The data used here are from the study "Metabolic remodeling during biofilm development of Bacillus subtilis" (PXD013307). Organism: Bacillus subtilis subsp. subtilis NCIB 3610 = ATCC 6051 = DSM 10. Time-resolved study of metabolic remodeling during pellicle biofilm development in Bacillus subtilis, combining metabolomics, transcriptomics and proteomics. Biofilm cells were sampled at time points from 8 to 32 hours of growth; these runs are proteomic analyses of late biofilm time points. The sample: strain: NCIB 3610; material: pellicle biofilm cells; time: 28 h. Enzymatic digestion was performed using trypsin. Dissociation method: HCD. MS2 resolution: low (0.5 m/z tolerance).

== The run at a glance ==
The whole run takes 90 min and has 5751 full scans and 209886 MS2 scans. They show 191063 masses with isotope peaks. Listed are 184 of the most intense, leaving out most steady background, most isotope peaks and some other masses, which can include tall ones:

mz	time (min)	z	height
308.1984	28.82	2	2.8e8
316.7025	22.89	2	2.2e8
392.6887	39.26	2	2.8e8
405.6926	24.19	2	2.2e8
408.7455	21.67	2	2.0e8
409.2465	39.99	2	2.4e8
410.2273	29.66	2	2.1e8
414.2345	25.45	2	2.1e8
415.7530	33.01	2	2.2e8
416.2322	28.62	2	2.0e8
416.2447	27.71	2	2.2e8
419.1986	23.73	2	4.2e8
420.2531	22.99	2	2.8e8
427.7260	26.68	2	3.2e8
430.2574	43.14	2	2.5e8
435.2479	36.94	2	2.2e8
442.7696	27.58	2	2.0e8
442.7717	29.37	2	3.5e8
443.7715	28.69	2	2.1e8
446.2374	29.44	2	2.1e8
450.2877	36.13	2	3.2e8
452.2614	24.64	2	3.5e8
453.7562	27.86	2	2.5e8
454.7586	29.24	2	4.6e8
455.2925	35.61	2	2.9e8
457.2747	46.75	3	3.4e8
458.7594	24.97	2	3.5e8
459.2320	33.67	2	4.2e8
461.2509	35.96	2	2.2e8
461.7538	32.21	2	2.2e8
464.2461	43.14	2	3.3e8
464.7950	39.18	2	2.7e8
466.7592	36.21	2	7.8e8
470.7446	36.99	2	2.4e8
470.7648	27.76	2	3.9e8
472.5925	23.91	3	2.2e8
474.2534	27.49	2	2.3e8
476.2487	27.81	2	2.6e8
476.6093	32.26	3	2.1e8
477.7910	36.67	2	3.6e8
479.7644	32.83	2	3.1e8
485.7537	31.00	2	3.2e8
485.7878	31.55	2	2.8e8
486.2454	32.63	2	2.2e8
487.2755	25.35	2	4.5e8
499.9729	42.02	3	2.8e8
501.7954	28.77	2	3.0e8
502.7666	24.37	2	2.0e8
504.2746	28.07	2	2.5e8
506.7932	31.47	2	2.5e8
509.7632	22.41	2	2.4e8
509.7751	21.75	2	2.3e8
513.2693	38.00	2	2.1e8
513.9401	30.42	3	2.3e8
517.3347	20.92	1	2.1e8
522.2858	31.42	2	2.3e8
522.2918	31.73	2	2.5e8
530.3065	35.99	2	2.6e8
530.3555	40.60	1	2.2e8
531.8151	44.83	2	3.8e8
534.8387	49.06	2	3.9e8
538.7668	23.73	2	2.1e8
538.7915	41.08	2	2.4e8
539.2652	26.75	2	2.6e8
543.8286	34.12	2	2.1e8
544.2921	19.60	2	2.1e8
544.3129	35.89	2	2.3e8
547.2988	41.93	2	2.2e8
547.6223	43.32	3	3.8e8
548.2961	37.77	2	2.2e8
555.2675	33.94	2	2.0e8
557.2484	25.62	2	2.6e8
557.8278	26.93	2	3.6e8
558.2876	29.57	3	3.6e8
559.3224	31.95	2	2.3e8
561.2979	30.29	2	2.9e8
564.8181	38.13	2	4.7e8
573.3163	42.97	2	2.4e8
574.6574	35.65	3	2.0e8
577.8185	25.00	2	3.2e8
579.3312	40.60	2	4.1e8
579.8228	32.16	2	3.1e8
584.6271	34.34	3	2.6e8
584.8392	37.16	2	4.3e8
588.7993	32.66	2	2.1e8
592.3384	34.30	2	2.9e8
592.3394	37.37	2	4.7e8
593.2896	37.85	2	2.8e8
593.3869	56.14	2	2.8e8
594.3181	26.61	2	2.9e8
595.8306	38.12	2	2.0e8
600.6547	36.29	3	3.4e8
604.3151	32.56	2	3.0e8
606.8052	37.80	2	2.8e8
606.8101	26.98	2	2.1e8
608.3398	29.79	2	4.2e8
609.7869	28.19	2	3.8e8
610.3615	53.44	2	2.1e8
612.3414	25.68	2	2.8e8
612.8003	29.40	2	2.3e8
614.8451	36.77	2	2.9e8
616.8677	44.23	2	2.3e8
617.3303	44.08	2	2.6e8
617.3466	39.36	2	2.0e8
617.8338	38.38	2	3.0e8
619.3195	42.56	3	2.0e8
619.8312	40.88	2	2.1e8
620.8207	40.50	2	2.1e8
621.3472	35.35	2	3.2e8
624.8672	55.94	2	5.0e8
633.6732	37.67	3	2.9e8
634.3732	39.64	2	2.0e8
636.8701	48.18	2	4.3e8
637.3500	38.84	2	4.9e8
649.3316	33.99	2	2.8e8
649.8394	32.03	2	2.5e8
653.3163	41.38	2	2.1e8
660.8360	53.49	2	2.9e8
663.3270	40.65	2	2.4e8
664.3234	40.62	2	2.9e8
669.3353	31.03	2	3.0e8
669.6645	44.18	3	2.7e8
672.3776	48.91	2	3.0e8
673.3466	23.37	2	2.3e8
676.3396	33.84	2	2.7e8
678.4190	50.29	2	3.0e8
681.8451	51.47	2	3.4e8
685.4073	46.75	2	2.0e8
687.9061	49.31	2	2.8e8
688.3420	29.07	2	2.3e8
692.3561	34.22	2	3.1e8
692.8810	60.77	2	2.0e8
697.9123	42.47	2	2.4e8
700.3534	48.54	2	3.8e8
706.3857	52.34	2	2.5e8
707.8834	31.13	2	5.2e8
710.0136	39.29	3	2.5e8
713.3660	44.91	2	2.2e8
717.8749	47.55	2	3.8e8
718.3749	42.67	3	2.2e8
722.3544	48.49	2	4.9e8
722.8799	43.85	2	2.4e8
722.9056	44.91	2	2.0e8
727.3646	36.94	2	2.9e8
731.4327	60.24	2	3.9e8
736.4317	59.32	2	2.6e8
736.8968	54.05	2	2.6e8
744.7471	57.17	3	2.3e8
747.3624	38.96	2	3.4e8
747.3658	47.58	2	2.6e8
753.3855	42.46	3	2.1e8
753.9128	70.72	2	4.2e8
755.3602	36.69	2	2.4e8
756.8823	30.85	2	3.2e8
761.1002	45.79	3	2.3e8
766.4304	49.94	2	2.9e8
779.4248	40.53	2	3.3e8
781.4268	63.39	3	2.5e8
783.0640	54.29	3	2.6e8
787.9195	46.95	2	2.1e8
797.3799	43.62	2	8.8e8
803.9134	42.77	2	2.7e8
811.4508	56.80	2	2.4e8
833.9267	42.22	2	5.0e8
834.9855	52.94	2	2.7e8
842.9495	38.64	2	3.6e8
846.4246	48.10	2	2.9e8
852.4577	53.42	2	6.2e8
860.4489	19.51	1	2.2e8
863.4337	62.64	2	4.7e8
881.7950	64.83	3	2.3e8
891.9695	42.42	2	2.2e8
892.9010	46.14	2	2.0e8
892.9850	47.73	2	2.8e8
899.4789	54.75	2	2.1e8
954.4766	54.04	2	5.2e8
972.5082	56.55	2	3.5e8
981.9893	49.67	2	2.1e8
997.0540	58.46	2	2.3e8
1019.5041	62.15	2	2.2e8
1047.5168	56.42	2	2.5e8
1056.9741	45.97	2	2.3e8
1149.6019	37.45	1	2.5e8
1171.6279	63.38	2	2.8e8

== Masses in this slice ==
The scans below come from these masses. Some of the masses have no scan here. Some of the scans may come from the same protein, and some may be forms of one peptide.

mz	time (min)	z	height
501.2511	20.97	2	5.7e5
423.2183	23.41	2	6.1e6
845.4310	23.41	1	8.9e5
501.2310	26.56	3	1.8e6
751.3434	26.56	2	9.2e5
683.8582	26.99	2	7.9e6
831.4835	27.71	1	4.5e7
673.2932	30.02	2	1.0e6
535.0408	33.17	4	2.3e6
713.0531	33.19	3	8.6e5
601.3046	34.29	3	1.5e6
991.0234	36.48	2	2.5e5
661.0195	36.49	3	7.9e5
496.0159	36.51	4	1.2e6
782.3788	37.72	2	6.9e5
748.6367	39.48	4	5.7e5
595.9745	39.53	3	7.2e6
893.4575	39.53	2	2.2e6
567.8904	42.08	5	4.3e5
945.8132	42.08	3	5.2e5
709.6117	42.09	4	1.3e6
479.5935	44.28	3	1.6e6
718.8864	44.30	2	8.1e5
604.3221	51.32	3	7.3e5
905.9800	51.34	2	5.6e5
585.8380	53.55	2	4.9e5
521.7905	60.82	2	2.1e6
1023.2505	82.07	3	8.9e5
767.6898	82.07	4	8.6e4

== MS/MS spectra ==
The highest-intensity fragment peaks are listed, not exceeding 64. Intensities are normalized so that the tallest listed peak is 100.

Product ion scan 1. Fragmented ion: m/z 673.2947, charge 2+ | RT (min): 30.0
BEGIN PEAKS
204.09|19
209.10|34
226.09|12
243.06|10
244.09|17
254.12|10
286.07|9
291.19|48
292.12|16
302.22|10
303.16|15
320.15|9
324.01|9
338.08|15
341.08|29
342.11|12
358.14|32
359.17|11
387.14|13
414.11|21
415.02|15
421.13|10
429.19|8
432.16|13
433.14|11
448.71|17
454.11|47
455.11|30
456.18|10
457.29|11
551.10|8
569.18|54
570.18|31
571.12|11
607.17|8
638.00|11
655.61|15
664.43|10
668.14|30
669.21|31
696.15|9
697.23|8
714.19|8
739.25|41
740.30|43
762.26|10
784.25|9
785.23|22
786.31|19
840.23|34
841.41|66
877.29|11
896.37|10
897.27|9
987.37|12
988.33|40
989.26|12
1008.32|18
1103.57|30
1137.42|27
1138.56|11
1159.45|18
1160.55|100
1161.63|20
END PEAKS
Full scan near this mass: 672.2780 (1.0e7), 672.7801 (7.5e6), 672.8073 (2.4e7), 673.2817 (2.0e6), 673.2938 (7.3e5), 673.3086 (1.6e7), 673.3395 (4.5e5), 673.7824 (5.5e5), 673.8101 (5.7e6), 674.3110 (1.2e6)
Identified fragments: 569.18 [y10 2+] | 209.10 [b2] | 1137.42 [y10] | 1008.32 [y9] | 338.08 [b3] | 303.16 [y3] | 877.29 [y8] | 638.00 [y11 2+] | 1138.56 [y10 M+1] | 664.43 [parent-H2O 2+] | 762.26 [y7] | 286.07 [y3-NH3] | 320.15 [b3-H2O]
Likeliest peptide: AHEMDAAMWGAR, probable, 90%
Source protein: Nicotinate phosphoribosyltransferase (pncB, O32090)

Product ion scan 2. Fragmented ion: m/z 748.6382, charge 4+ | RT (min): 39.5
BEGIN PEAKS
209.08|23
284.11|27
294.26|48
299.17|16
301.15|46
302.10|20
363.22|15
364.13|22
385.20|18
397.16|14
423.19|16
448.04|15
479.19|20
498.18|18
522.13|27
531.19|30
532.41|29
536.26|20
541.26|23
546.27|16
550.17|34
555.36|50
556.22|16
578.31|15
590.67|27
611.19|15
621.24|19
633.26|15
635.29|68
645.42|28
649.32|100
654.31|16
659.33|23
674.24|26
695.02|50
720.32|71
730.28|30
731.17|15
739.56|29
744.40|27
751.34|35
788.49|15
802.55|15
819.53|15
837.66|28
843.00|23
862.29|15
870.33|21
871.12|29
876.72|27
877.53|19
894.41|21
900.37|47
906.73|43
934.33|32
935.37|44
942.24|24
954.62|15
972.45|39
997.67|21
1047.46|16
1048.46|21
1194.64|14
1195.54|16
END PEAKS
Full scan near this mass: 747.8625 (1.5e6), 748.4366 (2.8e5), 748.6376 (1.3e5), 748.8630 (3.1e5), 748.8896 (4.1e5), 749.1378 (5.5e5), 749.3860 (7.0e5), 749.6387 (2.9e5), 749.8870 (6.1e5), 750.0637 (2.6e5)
Identified fragments: 695.02 [b13 2+] | 555.36 [b10 2+] | 294.26 [y2] | 900.37 [b17 2+ or b24 3+] | 906.73 [y15 2+] | 972.45 [b9] | 751.34 [b14 2+] | 531.19 [b4] | 744.40 [parent-H2O 4+] | 590.67 [b11 2+] | 674.24 [y17 3+] | 942.24 [y16 2+] | 659.33 [b12 2+] | 843.00 [b22 3+] | 364.13 [b6 2+] | 611.19 [b5-NH3 or y5-H2O] | 802.55 [y13 2+]
Likeliest peptide: RFNIPVSGTHAHALVQAYRDEYTAFK, confident, 99%
Source protein: Nicotinate phosphoribosyltransferase (pncB, O32090)

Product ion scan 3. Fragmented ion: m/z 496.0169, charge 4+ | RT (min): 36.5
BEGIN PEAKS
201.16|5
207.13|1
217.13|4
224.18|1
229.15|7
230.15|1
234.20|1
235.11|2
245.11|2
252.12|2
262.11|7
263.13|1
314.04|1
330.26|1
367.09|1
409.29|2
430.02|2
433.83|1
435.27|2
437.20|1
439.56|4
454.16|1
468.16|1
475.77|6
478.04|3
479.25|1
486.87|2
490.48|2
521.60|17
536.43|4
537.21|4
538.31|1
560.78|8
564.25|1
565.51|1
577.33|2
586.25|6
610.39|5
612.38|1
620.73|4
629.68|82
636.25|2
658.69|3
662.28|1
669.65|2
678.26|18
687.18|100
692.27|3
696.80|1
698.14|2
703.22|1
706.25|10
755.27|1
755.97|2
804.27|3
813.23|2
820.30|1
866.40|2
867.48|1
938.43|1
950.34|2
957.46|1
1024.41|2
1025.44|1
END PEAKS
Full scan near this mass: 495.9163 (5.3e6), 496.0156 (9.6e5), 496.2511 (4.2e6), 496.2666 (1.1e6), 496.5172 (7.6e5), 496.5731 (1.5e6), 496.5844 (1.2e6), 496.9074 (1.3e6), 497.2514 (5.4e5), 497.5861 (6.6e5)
Identified fragments: 706.25 [y13 2+] | 262.11 [b2] | 536.43 [y15 3+] | 804.27 [y15 2+]
Likeliest peptide: FNIPVSGTHAHALVQAYR, probable, 90%
Source protein: Nicotinate phosphoribosyltransferase (pncB, O32090)

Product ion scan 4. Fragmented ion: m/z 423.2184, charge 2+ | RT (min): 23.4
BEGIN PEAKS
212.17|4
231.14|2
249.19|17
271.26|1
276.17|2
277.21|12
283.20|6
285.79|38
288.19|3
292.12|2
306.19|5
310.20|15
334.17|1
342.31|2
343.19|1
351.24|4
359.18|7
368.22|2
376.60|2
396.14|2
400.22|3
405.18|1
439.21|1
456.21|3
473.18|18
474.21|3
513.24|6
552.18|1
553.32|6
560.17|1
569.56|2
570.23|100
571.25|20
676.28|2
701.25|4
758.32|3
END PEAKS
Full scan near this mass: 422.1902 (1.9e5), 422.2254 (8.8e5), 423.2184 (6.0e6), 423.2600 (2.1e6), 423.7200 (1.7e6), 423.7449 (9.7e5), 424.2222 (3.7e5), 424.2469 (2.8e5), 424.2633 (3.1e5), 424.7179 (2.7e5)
Identified fragments: 570.23 [y5] | 285.79 [y5 2+] | 571.25 [y5 M+1] | 473.18 [y4] | 359.18 [y3] | 553.32 [y5-NH3] | 701.25 [y6] | 351.24 [y6 2+] | 474.21 [y4 M+1] | 456.21 [y4-NH3] | 758.32 [y7] | 288.19 [y2]
Likeliest peptide: SGMPNAIR, confident, 99%
Source protein: Nicotinate phosphoribosyltransferase (pncB, O32090)

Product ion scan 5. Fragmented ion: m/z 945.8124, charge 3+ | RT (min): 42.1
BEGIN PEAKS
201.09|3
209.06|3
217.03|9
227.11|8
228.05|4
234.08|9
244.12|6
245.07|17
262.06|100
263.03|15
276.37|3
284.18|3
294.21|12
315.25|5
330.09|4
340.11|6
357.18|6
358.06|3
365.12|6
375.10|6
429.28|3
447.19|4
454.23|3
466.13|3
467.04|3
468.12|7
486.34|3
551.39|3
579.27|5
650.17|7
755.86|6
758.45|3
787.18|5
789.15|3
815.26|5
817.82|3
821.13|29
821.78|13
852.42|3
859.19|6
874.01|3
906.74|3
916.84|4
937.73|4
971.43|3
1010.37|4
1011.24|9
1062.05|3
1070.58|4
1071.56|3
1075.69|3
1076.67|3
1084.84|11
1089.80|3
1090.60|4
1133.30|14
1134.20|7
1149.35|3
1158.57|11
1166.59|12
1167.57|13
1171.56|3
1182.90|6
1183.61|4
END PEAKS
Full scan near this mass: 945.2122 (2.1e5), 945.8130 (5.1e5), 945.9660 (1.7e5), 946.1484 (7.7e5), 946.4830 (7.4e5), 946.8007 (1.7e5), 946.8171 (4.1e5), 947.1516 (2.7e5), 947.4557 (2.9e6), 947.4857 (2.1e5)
Relative to scan 3, this peptide measures about 854.38 Da heavier. Recurring here: that scan's b2. Shifted by that mass, divided by the ion's charge: scan 3's y13 2+ to 1133.30 (y20 2+ here), y15 3+ to 821.13 (y22 3+ here).
Identified fragments: 262.06 [b2] | 821.13 [y22 3+] | 245.07 [b2-NH3] | 1133.30 [y20 2+] | 294.21 [y2] | 234.08 [a2] | 357.18 [b3-H2O] | 365.12 [y3] | 375.10 [b3] | 244.12 [b2-H2O] | 454.23 [b4-H2O] | 466.13 [y4] | 758.45 [y6]
Likeliest peptide: FNIPVSGTHAHALVQAYRDEYTAFK, confident, 99%
Source protein: Nicotinate phosphoribosyltransferase (pncB, O32090)

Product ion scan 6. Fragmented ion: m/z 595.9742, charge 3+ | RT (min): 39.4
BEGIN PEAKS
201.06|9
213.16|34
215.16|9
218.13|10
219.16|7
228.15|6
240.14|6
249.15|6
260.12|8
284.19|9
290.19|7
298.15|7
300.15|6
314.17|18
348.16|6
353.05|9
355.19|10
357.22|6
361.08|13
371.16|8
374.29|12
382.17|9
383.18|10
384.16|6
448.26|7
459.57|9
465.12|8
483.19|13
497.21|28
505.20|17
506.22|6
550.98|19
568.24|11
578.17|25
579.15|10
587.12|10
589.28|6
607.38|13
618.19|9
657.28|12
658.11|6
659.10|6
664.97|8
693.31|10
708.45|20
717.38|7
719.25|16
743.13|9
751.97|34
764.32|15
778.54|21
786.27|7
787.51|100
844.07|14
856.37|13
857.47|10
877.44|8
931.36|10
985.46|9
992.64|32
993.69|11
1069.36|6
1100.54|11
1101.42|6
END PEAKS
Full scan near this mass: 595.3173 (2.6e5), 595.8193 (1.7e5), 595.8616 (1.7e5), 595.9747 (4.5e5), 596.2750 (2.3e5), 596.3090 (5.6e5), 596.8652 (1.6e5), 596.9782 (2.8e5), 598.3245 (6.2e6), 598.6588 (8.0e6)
Identified fragments: 787.51 [y14 2+] | 751.97 [y13 2+] | 213.16 [b2] | 778.54 [y14-H2O 2+] | 708.45 [y12 2+] | 550.98 [y9 2+] | 505.20 [y4] | 719.25 [y6] | 764.32 [b14 2+] | 844.07 [y15 2+] | 856.37 [y7] | 607.38 [y10 2+] | 374.29 [y3] | 1100.54 [y9] | 618.19 [y5] | 985.46 [y8] | 284.19 [b3] | 371.16 [b4] | 260.12 [y2] | 664.97 [y11 2+] | 506.22 [y4 M+1] | 357.22 [y3-NH3] | 1101.42 [y9 M+1]
Likeliest peptide: VIASSDLDEHTIMNLK, confident, 99%
Source protein: Nicotinate phosphoribosyltransferase (pncB, O32090)

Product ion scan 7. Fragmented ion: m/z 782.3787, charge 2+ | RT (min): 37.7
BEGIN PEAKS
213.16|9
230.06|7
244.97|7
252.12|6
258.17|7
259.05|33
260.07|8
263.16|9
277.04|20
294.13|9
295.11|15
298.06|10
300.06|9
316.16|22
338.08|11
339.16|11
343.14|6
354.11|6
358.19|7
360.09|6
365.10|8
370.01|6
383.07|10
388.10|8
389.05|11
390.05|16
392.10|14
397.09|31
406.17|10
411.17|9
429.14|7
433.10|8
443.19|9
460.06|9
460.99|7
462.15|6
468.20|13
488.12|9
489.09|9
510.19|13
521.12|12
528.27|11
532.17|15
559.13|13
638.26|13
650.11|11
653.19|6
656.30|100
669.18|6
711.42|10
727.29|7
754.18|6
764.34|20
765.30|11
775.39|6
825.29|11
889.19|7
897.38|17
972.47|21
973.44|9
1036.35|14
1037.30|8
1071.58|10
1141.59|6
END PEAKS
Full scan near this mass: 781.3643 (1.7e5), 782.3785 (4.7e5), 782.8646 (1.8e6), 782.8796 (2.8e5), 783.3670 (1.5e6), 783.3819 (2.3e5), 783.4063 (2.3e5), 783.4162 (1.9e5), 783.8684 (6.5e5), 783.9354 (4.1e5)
Identified fragments: 316.16 [b3] | 532.17 [y4] | 1036.35 [y8] | 510.19 [b5-H2O] | 528.27 [b5] | 298.06 [b3-H2O] | 411.17 [b4-H2O] | 1037.30 [y8 M+1] | 388.10 [y6 2+] | 429.14 [b4] | 889.19 [y7] | 775.39 [y6]
Likeliest peptide: EGELVFNNEPIM[+15.9949]R, probable, 90%
Source protein: Nicotinate phosphoribosyltransferase (pncB, O32090)

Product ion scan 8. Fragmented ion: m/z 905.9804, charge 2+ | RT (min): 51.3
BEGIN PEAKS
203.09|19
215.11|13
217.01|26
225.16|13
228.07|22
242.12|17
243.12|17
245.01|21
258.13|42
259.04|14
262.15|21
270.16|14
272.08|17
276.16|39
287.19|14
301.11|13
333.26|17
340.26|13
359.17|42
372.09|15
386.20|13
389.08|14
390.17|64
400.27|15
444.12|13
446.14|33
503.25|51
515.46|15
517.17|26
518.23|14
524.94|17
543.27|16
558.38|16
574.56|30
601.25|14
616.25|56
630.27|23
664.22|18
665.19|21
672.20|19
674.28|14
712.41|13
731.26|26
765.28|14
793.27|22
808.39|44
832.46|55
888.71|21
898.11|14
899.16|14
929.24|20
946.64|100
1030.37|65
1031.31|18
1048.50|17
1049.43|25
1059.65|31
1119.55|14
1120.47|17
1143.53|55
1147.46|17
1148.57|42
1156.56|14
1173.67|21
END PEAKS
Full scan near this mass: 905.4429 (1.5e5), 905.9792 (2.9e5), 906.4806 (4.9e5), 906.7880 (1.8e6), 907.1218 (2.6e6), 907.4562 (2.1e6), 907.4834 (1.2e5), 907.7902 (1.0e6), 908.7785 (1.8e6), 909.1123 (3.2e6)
Identified fragments: 1030.37 [b9-H2O] | 276.16 [y2] | 446.14 [y4] | 517.17 [y5] | 664.22 [y6] | 1031.31 [b9-H2O M+1] | 1147.46 [b10] | 242.12 [a2] | 1048.50 [b9] | 372.09 [y3-NH3] | 389.08 [y3] | 270.16 [b2]
Likeliest peptide: RLPFENGYAVFAGLEK, confident, 98%
Source protein: Nicotinate phosphoribosyltransferase (pncB, O32090)

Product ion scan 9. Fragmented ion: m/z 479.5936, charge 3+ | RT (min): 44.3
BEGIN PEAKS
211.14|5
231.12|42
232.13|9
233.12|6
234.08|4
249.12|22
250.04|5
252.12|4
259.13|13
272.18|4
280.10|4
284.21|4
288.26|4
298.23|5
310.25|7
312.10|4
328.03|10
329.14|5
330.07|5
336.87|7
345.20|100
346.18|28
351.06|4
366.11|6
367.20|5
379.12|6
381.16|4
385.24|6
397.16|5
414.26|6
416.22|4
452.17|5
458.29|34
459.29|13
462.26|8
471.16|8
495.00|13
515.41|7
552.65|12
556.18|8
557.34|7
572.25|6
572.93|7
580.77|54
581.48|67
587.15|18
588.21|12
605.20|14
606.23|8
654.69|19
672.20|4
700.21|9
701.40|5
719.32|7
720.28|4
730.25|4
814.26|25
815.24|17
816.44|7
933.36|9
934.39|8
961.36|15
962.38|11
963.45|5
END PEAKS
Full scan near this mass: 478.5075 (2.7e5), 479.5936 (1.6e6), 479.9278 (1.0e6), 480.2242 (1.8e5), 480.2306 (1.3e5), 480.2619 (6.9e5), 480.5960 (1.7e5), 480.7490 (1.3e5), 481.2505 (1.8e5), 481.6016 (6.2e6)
Identified fragments: 345.20 [y3] | 580.77 [y10 2+] | 458.29 [y4] | 814.26 [b7-H2O] | 249.12 [a2] | 654.69 [y11 2+] | 815.24 [b7-H2O M+1] | 961.36 [b8-H2O] | 605.20 [b5 or y5] | 259.13 [b2-H2O] | 495.00 [y8 2+] | 459.29 [y4 M+1] | 552.65 [y9 2+] | 962.38 [b8-H2O M+1] | 700.21 [b6-H2O] | 719.32 [y6] | 701.40 [b6-H2O M+1] | 288.26 [y2] | 720.28 [y6 M+1]
Likeliest peptide: EFGDRINFIGIR, confident, 99%
Source protein: Nicotinate phosphoribosyltransferase (pncB, O32090)

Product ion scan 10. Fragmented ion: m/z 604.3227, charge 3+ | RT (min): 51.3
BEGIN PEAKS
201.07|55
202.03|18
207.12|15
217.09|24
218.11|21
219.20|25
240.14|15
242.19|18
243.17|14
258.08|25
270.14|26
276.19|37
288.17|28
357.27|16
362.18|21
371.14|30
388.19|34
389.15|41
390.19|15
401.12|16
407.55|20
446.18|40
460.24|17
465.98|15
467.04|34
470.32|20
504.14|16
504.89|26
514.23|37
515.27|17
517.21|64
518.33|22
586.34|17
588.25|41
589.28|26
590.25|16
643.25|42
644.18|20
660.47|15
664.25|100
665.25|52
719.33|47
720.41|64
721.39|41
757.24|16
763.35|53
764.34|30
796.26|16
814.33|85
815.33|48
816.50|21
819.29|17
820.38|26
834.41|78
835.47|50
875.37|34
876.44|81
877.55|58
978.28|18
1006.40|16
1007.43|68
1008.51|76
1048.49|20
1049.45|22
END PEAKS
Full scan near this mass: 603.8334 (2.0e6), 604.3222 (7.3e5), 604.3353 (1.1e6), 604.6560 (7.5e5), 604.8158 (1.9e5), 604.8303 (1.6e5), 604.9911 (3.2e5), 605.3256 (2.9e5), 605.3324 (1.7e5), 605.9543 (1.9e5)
The same neutral mass as scan 8, at another charge and at about the same time. Recurring here: scan 8's b2, b9, y2, y3, y4, y5 and y6.
Identified fragments: 664.25 [y6] | 814.33 [b7] | 834.41 [y8] | 517.21 [y5] | 763.35 [y7] | 665.25 [y6 M+1] | 835.47 [y8 M+1] | 815.33 [b7 M+1] | 643.25 [b5] | 389.15 [y3] | 446.18 [y4] | 514.23 [b4] | 276.19 [y2] | 764.34 [y7 M+1] | 270.14 [b2] | 258.08 [y2-H2O or b4 2+] | 518.33 [y5 M+1] | 407.55 [b7 2+] | 1048.49 [b9] | 644.18 [b5 M+1] | 242.19 [a2] | 515.27 [b4 M+1] | 796.26 [b7-H2O] | 757.24 [b6] | 390.19 [y3 M+1]
Likeliest peptide: RLPFENGYAVFAGLEK, confident, 99%
Source protein: Nicotinate phosphoribosyltransferase (pncB, O32090)

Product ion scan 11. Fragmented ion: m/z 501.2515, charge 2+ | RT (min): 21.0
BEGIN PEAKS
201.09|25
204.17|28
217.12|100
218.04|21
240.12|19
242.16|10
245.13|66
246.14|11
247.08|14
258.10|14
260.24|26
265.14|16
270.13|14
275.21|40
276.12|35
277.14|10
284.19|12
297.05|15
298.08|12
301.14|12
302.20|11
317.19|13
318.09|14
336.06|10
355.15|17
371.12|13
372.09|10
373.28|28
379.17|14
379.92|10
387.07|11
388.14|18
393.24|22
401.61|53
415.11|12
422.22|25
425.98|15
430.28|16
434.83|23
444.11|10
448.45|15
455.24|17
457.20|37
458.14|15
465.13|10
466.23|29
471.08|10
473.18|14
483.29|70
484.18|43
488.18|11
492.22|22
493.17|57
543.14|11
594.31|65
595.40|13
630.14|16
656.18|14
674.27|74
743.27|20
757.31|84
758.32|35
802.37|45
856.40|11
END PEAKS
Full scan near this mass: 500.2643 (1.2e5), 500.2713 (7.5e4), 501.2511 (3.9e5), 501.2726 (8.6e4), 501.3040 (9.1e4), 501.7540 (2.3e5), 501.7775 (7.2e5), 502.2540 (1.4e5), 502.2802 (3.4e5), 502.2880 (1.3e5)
Identified fragments: 217.12 [a2] | 757.31 [y6] | 245.13 [b2] | 594.31 [y5] | 493.17 [y4] | 275.21 [y2] | 758.32 [y6 M+1] | 422.22 [y3] | 492.22 [parent-H2O 2+] | 258.10 [y2-NH3] | 379.17 [y6 2+] | 595.40 [y5 M+1]
Likeliest peptide: DEYTAFKK, confident, 99%
Source protein: Nicotinate phosphoribosyltransferase (pncB, O32090)

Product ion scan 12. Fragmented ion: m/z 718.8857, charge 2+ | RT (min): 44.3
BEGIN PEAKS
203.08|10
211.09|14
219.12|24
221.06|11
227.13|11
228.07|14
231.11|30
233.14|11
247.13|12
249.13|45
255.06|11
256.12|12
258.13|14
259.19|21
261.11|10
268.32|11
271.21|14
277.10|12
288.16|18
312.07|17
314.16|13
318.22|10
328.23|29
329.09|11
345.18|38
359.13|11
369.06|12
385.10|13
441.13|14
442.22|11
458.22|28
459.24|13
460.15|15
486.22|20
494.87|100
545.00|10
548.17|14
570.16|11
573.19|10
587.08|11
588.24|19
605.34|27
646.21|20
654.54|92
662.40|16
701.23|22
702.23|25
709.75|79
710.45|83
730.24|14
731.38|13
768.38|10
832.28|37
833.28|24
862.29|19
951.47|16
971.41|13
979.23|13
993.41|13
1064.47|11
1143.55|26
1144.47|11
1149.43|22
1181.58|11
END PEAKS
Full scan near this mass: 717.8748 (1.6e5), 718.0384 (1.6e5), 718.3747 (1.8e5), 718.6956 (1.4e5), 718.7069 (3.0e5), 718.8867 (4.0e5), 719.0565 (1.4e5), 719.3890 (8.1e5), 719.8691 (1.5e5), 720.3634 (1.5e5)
The same neutral mass as scan 9, at another charge and at about the same time. Recurring here: scan 9's y2, y3, y4, y8 2+ and y11 2+.
Identified fragments: 494.87 [y8 2+] | 654.54 [y11 2+] | 709.75 [parent-H2O 2+] | 249.13 [a2] | 345.18 [y3] | 832.28 [b7] | 458.22 [y4] | 605.34 [y5] | 1143.55 [y10-NH3] | 833.28 [b7 M+1] | 1149.43 [b10] | 701.23 [b6-NH3] | 588.24 [b5-NH3 or y5-NH3] | 288.16 [y2] | 277.10 [b2] | 1064.47 [a9] | 1144.47 [y10-NH3 M+1]
Likeliest peptide: EFGDRINFIGIR, confident, 99%
Source protein: Nicotinate phosphoribosyltransferase (pncB, O32090)

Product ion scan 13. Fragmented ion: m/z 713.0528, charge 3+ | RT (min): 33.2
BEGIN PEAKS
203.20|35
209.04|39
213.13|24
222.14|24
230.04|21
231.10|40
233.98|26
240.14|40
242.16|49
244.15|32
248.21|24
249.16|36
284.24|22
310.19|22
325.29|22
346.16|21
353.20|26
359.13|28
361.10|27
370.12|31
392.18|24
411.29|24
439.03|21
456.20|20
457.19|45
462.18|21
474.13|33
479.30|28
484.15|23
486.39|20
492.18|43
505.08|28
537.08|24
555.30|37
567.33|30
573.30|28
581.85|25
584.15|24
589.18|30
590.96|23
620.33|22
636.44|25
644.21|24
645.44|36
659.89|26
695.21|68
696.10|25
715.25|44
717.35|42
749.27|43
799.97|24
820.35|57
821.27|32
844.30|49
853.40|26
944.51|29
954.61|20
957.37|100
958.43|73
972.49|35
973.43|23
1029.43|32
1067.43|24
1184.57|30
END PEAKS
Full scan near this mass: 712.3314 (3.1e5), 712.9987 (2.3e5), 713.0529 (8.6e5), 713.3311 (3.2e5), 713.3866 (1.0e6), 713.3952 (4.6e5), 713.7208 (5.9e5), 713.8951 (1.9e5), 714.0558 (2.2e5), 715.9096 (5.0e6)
Against scan 2, the neutral mass is about 854.39 Da lighter. The peaks in common include scan 2's b9, b10 2+, b11 2+ and b13 2+. Moved by the same mass, divided by the ion's charge: scan 2's y15 2+ to 479.30 (y8 2+ here).
Identified fragments: 957.37 [y8] | 958.43 [y8 M+1] | 695.21 [b13 2+] | 820.35 [y7] | 749.27 [y6] | 555.30 [b10 2+] | 972.49 [b9] | 821.27 [y7 M+1] | 479.30 [y8 2+] | 853.40 [b8-H2O] | 581.85 [b11-H2O 2+] | 636.44 [y5] | 537.08 [y4] | 973.43 [b9 M+1] | 590.96 [b11 2+]
Likeliest peptide: RFNIPVSGTHAHALVQAYR, probable, 90%
Source protein: Nicotinate phosphoribosyltransferase (pncB, O32090)

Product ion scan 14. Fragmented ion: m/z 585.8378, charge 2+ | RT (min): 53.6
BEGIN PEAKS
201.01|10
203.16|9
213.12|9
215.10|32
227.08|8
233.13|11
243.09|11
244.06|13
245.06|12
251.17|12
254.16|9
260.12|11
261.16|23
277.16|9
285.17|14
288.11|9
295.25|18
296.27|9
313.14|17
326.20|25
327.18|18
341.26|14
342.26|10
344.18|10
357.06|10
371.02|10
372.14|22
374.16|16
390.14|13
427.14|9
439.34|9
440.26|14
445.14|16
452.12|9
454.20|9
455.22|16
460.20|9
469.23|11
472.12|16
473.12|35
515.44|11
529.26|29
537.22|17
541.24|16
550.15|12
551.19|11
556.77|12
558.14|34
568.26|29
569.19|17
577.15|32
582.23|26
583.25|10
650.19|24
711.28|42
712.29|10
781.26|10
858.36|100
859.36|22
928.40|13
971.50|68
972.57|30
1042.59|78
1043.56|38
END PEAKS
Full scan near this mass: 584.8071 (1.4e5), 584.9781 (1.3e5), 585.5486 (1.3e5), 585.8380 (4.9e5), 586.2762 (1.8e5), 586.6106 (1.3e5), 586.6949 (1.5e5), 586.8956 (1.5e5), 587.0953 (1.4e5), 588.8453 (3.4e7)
Identified fragments: 858.36 [y6] | 1042.59 [y8] | 971.50 [y7] | 711.28 [y5] | 1043.56 [y8 M+1] | 577.15 [parent-H2O 2+] | 972.57 [y7 M+1] | 582.23 [y4] | 859.36 [y6 M+1] | 313.14 [b3] | 285.17 [a3] | 469.23 [y3] | 583.25 [y4 M+1] | 712.29 [y5 M+1] | 452.12 [y3-NH3] | 460.20 [b4]
Likeliest peptide: KAIFELFFR, confident, 99%
Source protein: Nicotinate phosphoribosyltransferase (pncB, O32090)

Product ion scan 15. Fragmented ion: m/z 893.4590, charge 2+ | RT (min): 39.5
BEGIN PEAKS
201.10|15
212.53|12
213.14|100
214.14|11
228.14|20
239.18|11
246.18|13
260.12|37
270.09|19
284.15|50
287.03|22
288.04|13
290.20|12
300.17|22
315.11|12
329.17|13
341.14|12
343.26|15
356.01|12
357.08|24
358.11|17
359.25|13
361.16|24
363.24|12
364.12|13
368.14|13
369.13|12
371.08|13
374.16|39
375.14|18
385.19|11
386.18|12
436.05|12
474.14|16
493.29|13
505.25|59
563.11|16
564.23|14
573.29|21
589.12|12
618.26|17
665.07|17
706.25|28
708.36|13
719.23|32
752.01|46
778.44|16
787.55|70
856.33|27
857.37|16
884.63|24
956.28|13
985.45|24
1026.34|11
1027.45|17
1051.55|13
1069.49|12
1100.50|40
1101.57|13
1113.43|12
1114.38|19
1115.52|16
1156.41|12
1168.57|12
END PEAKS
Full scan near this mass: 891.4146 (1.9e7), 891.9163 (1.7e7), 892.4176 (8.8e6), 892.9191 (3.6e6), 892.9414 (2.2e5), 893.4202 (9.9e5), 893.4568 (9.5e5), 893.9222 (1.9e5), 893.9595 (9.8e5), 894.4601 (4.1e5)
The same neutral mass as scan 6, in a different charge state and at about the same time. Recurring here: scan 6's y5, y6, y7, y8, y9, y12 2+, y13 2+ and y14 2+.
Identified fragments: 213.14 [b2] | 787.55 [y14 2+] | 505.25 [y4] | 284.15 [b3] | 752.01 [y13 2+] | 1100.50 [y9] | 374.16 [y3] | 260.12 [y2] | 719.23 [y6] | 856.33 [y7] | 985.45 [y8] | 884.63 [parent-H2O 2+] | 573.29 [b6] | 618.26 [y5] | 857.37 [y7 M+1] | 343.26 [a4] | 1101.57 [y9 M+1] | 708.36 [y12 2+] | 493.29 [y8 2+] | 371.08 [b4] | 1168.57 [b11]
Likeliest peptide: VIASSDLDEHTIMNLK, confident, 99%
Source protein: Nicotinate phosphoribosyltransferase (pncB, O32090)

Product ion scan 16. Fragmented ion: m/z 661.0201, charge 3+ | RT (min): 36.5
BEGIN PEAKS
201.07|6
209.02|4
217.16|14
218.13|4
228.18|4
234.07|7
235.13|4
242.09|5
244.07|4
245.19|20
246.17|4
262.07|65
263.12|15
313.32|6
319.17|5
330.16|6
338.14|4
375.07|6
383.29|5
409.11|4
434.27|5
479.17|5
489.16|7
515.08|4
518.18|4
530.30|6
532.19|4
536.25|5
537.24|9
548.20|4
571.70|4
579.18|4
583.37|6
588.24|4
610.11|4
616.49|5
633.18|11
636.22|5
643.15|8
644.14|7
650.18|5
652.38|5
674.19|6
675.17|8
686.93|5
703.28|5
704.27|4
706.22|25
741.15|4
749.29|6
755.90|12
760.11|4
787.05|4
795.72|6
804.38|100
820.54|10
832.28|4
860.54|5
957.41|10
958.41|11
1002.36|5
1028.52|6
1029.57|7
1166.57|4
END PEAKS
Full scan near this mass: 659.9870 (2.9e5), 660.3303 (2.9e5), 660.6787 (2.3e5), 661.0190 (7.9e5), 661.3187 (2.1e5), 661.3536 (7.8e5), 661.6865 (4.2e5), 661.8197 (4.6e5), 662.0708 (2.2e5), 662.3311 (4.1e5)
Same neutral mass as scan 3, in a different charge state and at about the same time. Shared peaks include that scan's b2, y13 2+ and y15 2+.
Identified fragments: 804.38 [y15 2+] | 262.07 [b2] | 706.22 [y13 2+] | 755.90 [y14 2+] | 957.41 [y8] | 820.54 [y7] | 537.24 [y4] | 234.07 [a2] | 583.37 [y10 2+] | 375.07 [b3] | 1028.52 [y9] | 636.22 [y5] | 860.54 [y16 2+] | 409.11 [y3] | 787.05 [b15 2+] | 338.14 [y2] | 244.07 [b2-H2O]
Likeliest peptide: FNIPVSGTHAHALVQAYR, confident, 99%
Source protein: Nicotinate phosphoribosyltransferase (pncB, O32090)

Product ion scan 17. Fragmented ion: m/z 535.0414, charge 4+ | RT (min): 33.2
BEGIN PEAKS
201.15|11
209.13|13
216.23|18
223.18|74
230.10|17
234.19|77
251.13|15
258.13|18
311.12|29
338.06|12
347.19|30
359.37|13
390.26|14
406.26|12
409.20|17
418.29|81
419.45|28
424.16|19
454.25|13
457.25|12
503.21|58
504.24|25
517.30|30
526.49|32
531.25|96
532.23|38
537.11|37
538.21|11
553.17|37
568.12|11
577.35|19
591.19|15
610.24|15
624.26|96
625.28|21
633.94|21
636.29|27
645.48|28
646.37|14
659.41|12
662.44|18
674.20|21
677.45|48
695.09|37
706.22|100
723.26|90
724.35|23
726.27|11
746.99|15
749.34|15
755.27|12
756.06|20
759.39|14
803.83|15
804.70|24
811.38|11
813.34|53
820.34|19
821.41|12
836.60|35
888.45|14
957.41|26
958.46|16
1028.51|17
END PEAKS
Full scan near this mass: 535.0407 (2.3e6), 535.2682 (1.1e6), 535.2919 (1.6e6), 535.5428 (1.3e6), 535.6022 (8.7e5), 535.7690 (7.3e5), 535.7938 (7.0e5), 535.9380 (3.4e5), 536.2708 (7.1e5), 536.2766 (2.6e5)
The same neutral mass as scan 13, in a different charge state and at about the same time. Shared peaks include scan 13's b13 2+, y4, y5, y6, y7 and y8.
Identified fragments: 706.22 [y13 2+] | 531.25 [b4] | 418.29 [b3] | 532.23 [b4 M+1] | 537.11 [y4] | 695.09 [b13 2+] | 419.45 [b3 M+1] | 636.29 [y5] | 957.41 [y8] | 633.94 [y11 2+] | 820.34 [y7] | 662.44 [y12 2+] | 409.20 [y3] | 1028.51 [y9] | 958.46 [y8 M+1] | 610.24 [b5-H2O] | 803.83 [y15 2+] | 749.34 [y6] | 390.26 [a3] | 755.27 [y14 2+] | 338.06 [y2] | 659.41 [b12 2+] | 821.41 [y7 M+1] | 538.21 [y4 M+1]
Likeliest peptide: RFNIPVSGTHAHALVQAYR, confident, 99%
Source protein: Nicotinate phosphoribosyltransferase (pncB, O32090)

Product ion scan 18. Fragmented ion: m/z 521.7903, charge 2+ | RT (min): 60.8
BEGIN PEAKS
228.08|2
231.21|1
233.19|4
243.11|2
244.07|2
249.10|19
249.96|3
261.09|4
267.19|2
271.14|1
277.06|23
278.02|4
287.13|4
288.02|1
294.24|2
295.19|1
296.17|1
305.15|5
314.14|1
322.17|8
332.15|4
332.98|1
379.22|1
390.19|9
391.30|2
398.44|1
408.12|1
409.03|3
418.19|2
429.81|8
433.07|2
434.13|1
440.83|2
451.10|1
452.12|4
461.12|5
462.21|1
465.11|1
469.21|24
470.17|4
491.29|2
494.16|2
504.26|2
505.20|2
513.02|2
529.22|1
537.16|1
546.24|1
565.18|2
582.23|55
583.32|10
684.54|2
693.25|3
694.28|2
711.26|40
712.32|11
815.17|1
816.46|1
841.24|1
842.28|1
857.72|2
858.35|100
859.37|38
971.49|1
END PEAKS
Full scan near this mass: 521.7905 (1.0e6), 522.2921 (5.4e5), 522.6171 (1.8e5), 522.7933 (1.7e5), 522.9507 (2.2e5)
Compared with scan 14, this peptide measures about 128.10 Da lighter. The peaks in common include scan 14's y3, y4, y5 and y6. Moved by the same mass: that scan's b4 to 332.15 (b3 here).
Identified fragments: 858.35 [y6] | 582.23 [y4] | 711.26 [y5] | 859.37 [y6 M+1] | 469.21 [y3] | 712.32 [y5 M+1] | 583.32 [y4 M+1] | 429.81 [y6 2+] | 322.17 [y2] | 305.15 [y2-NH3] | 461.12 [b4] | 452.12 [y3-NH3] | 332.15 [b3] | 470.17 [y3 M+1] | 693.25 [y5-H2O] | 462.21 [b4 M+1]
Likeliest peptide: AIFELFFR, confident, 99%
Source protein: Nicotinate phosphoribosyltransferase (pncB, O32090)

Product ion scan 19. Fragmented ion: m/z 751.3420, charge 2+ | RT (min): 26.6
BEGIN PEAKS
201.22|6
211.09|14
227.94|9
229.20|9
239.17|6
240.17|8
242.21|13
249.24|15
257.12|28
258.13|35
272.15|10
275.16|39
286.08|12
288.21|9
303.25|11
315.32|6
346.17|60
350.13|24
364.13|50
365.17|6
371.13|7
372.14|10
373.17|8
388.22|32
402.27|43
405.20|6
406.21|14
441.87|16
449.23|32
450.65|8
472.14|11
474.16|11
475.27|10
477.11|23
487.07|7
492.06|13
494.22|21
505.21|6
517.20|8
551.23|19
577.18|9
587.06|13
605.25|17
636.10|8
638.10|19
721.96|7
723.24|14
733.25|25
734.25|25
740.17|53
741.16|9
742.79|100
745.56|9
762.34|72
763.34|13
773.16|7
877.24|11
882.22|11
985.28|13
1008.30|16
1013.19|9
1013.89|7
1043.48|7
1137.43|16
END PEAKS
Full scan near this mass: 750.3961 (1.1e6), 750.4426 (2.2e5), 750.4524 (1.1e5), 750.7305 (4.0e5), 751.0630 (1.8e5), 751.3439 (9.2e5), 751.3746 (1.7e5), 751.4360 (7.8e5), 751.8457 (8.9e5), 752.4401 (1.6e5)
Compared with scan 1, the neutral mass is about 156.09 Da heavier. Shared peaks include scan 1's y3, y7, y8, y9 and y10. Shifted by that mass: that scan's b2 to 365.17 (b3 here), b3 to 494.22 (b4 here).
Identified fragments: 762.34 [y7] | 346.17 [y6 2+] | 740.17 [b6] | 477.11 [b4-NH3] | 494.22 [b4] | 1137.43 [y10] | 441.87 [b8 2+] | 1008.30 [y9] | 211.09 [b2-NH3] | 406.21 [b7 2+] | 723.24 [b6-NH3] | 763.34 [y7 M+1] | 286.08 [y3-NH3] | 882.22 [b8] | 303.25 [y3] | 877.24 [y8] | 472.14 [y4-NH3] | 741.16 [b6 M+1] | 365.17 [b3] | 505.21 [y9 2+]
Likeliest peptide: RAHEMDAAMWGAR, confident, 99%
Source protein: Nicotinate phosphoribosyltransferase (pncB, O32090)

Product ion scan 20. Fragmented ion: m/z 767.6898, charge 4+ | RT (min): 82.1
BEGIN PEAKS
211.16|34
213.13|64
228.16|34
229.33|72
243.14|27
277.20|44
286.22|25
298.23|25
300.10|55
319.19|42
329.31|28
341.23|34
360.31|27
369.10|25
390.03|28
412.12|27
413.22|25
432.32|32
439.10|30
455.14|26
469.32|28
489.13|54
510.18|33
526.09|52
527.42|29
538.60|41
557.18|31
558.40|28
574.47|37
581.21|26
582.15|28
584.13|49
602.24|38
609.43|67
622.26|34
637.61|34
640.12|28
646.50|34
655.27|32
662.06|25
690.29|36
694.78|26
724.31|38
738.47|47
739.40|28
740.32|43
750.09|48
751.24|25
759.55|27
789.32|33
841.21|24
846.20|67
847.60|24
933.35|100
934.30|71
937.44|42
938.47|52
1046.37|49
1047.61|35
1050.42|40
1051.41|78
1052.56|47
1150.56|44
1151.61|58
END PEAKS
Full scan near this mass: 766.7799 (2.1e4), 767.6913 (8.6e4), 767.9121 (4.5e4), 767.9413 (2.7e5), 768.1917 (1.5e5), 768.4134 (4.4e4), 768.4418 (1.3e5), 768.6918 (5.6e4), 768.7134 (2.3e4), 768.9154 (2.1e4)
Identified fragments: 1051.41 [y9] | 609.43 [b6] | 846.20 [b16 2+] | 300.10 [b3] | 1052.56 [y9 M+1] | 738.47 [b7] | 1150.56 [y10] | 319.19 [y3] | 937.44 [y8 or b9] | 1050.42 [b10] | 646.50 [y6] | 789.32 [b15 2+] | 510.18 [b5] | 432.32 [y4] | 527.42 [y5-H2O] | 469.32 [y8 2+ or b9 2+] | 739.40 [b7 M+1] | 369.10 [a4]
Likeliest peptide: VEAPLVEAQLIETALLNIVNYQTLIATK, probable, 90%
Source protein: Nicotinate phosphoribosyltransferase (pncB, O32090)

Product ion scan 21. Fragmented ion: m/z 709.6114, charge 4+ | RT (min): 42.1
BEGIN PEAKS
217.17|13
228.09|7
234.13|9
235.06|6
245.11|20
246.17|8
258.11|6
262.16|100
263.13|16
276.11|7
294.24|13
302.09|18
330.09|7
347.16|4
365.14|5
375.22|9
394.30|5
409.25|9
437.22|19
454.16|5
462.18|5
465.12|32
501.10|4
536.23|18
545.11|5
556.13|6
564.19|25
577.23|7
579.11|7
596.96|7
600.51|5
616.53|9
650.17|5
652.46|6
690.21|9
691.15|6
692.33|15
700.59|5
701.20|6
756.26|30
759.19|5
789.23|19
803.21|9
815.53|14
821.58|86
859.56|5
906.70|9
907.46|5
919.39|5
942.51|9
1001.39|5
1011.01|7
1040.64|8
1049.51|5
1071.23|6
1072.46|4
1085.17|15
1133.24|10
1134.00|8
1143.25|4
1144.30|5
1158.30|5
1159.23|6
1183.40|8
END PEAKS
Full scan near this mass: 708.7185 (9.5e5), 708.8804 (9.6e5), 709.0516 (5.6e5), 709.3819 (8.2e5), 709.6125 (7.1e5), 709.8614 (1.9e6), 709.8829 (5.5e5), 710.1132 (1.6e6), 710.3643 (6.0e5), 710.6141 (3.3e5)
The same neutral mass as scan 5, at another charge and at about the same time. Shared peaks include that scan's b2, b3, y2, y3 and y20 2+.
Identified fragments: 262.16 [b2] | 245.11 [b2-NH3] | 437.22 [y7 2+] | 294.24 [y2] | 1133.24 [y20 2+] | 234.13 [a2] | 375.22 [b3] | 906.70 [y15 2+] | 365.14 [y3]
Likeliest peptide: FNIPVSGTHAHALVQAYRDEYTAFK, probable, 90%
Source protein: Nicotinate phosphoribosyltransferase (pncB, O32090)

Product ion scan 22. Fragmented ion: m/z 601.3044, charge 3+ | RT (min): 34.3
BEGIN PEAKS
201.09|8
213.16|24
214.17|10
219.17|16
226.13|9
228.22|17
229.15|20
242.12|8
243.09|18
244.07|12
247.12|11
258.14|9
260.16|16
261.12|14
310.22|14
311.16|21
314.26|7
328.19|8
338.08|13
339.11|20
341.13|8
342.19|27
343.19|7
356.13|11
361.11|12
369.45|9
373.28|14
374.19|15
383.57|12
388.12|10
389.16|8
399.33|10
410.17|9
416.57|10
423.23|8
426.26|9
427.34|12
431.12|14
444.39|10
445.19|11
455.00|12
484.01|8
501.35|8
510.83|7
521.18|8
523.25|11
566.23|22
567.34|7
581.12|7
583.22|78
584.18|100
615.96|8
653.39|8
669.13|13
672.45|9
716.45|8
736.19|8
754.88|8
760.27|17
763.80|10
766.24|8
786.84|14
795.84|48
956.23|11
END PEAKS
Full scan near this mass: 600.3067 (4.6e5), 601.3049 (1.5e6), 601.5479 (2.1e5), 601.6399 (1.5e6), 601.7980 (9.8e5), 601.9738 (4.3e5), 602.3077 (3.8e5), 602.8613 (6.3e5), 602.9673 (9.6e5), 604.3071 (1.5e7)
Relative to scan 15, this peptide measures about 15.99 Da heavier. Recurring here: that scan's b2, y2 and y3. Moved by the same mass, divided by the ion's charge: that scan's y4 to 521.18, y8 2+ to 501.35, y12 2+ to 716.45, y14 2+ to 795.84.
Identified fragments: 795.84 [y14 2+] | 213.16 [b2] | 260.16 [y2] | 374.19 [y3] | 356.13 [y3-H2O] | 521.18 [y4] | 242.12 [y2-H2O] | 716.45 [y12 2+] | 501.35 [y8 2+]
Likeliest peptide: VIASSDLDEHTIM[+15.9949]NLK, confident, 99%
Source protein: Nicotinate phosphoribosyltransferase (pncB, O32090)

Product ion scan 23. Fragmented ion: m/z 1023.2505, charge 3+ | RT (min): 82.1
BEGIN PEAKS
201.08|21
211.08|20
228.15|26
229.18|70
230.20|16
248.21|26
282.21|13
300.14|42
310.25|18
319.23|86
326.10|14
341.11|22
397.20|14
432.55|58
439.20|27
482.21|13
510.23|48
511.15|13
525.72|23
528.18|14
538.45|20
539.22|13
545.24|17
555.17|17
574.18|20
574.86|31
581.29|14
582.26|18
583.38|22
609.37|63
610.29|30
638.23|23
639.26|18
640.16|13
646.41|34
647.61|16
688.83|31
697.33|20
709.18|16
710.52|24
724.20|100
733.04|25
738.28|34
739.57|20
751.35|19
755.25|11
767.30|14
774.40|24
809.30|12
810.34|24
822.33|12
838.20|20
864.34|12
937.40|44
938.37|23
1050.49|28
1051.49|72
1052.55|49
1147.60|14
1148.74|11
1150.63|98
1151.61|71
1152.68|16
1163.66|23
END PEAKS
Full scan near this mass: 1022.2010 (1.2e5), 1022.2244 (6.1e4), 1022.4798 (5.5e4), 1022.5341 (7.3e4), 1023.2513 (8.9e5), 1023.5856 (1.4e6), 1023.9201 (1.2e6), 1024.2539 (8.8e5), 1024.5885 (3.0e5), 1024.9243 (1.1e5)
Same neutral mass as scan 20, at another charge and at about the same time. Recurring here: that scan's b6, b7, b10, y3, y4, y6, y9 and y10.
Identified fragments: 724.20 [b14-H2O 2+] | 1150.63 [y10] | 319.23 [y3] | 1051.49 [y9] | 1151.61 [y10 M+1] | 229.18 [b2] | 609.37 [b6] | 432.55 [y4] | 1052.55 [y9 M+1] | 510.23 [b5] | 937.40 [y8 or b9] | 300.14 [b3] | 646.41 [y6] | 738.28 [b7] | 610.29 [b6 M+1] | 1050.49 [b10] | 248.21 [y2] | 733.04 [b14 2+] | 774.40 [y7] | 1163.66 [b11] | 201.08 [a2] | 838.20 [y15 2+] | 211.08 [b2-H2O] | 545.24 [y5] | 1147.60 [b21 2+] | 397.20 [b4] | 511.15 [b5 M+1] | 282.21 [b3-H2O] | 809.30 [b8]
Likeliest peptide: VEAPLVEAQLIETALLNIVNYQTLIATK, confident, 99%
Source protein: Nicotinate phosphoribosyltransferase (pncB, O32090)

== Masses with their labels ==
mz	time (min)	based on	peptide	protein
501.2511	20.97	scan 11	DEYTAFKK	pncB
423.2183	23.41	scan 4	SGMPNAIR	pncB
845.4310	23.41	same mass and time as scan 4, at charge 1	SGMPNAIR	pncB
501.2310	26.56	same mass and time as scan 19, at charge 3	RAHEMDAAMWGAR	pncB
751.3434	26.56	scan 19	RAHEMDAAMWGAR	pncB
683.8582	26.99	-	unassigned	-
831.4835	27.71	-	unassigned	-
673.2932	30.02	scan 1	AHEMDAAMWGAR	pncB
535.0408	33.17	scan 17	RFNIPVSGTHAHALVQAYR	pncB
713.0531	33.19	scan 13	RFNIPVSGTHAHALVQAYR	pncB
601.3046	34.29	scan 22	VIASSDLDEHTIM[+15.9949]NLK	pncB
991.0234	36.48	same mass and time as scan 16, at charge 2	FNIPVSGTHAHALVQAYR	pncB
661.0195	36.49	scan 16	FNIPVSGTHAHALVQAYR	pncB
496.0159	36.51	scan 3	FNIPVSGTHAHALVQAYR	pncB
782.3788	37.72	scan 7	EGELVFNNEPIM[+15.9949]R	pncB
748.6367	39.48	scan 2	RFNIPVSGTHAHALVQAYRDEYTAFK	pncB
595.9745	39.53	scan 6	VIASSDLDEHTIMNLK	pncB
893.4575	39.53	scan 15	VIASSDLDEHTIMNLK	pncB
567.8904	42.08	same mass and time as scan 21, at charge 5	FNIPVSGTHAHALVQAYRDEYTAFK	pncB
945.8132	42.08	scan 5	FNIPVSGTHAHALVQAYRDEYTAFK	pncB
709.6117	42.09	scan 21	FNIPVSGTHAHALVQAYRDEYTAFK	pncB
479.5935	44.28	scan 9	EFGDRINFIGIR	pncB
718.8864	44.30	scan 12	EFGDRINFIGIR	pncB
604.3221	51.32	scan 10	RLPFENGYAVFAGLEK	pncB
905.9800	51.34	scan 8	RLPFENGYAVFAGLEK	pncB
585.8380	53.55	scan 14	KAIFELFFR	pncB
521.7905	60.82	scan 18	AIFELFFR	pncB
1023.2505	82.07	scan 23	VEAPLVEAQLIETALLNIVNYQTLIATK	pncB
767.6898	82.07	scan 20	VEAPLVEAQLIETALLNIVNYQTLIATK	pncB

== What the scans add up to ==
- Scans 1, 2, 3, 4, 5, 6, 7, 8, 9, 10, 11, 12, 13, 14, 15, 16, 17, 18, 19, 20, 21, 22 and 23: 15 peptides of Nicotinate phosphoribosyltransferase (pncB, O32090). These scans cover residues 35-59, 105-145, 165-177, 195-221, 241-248, 252-263 and 290-305 of its 490 residues.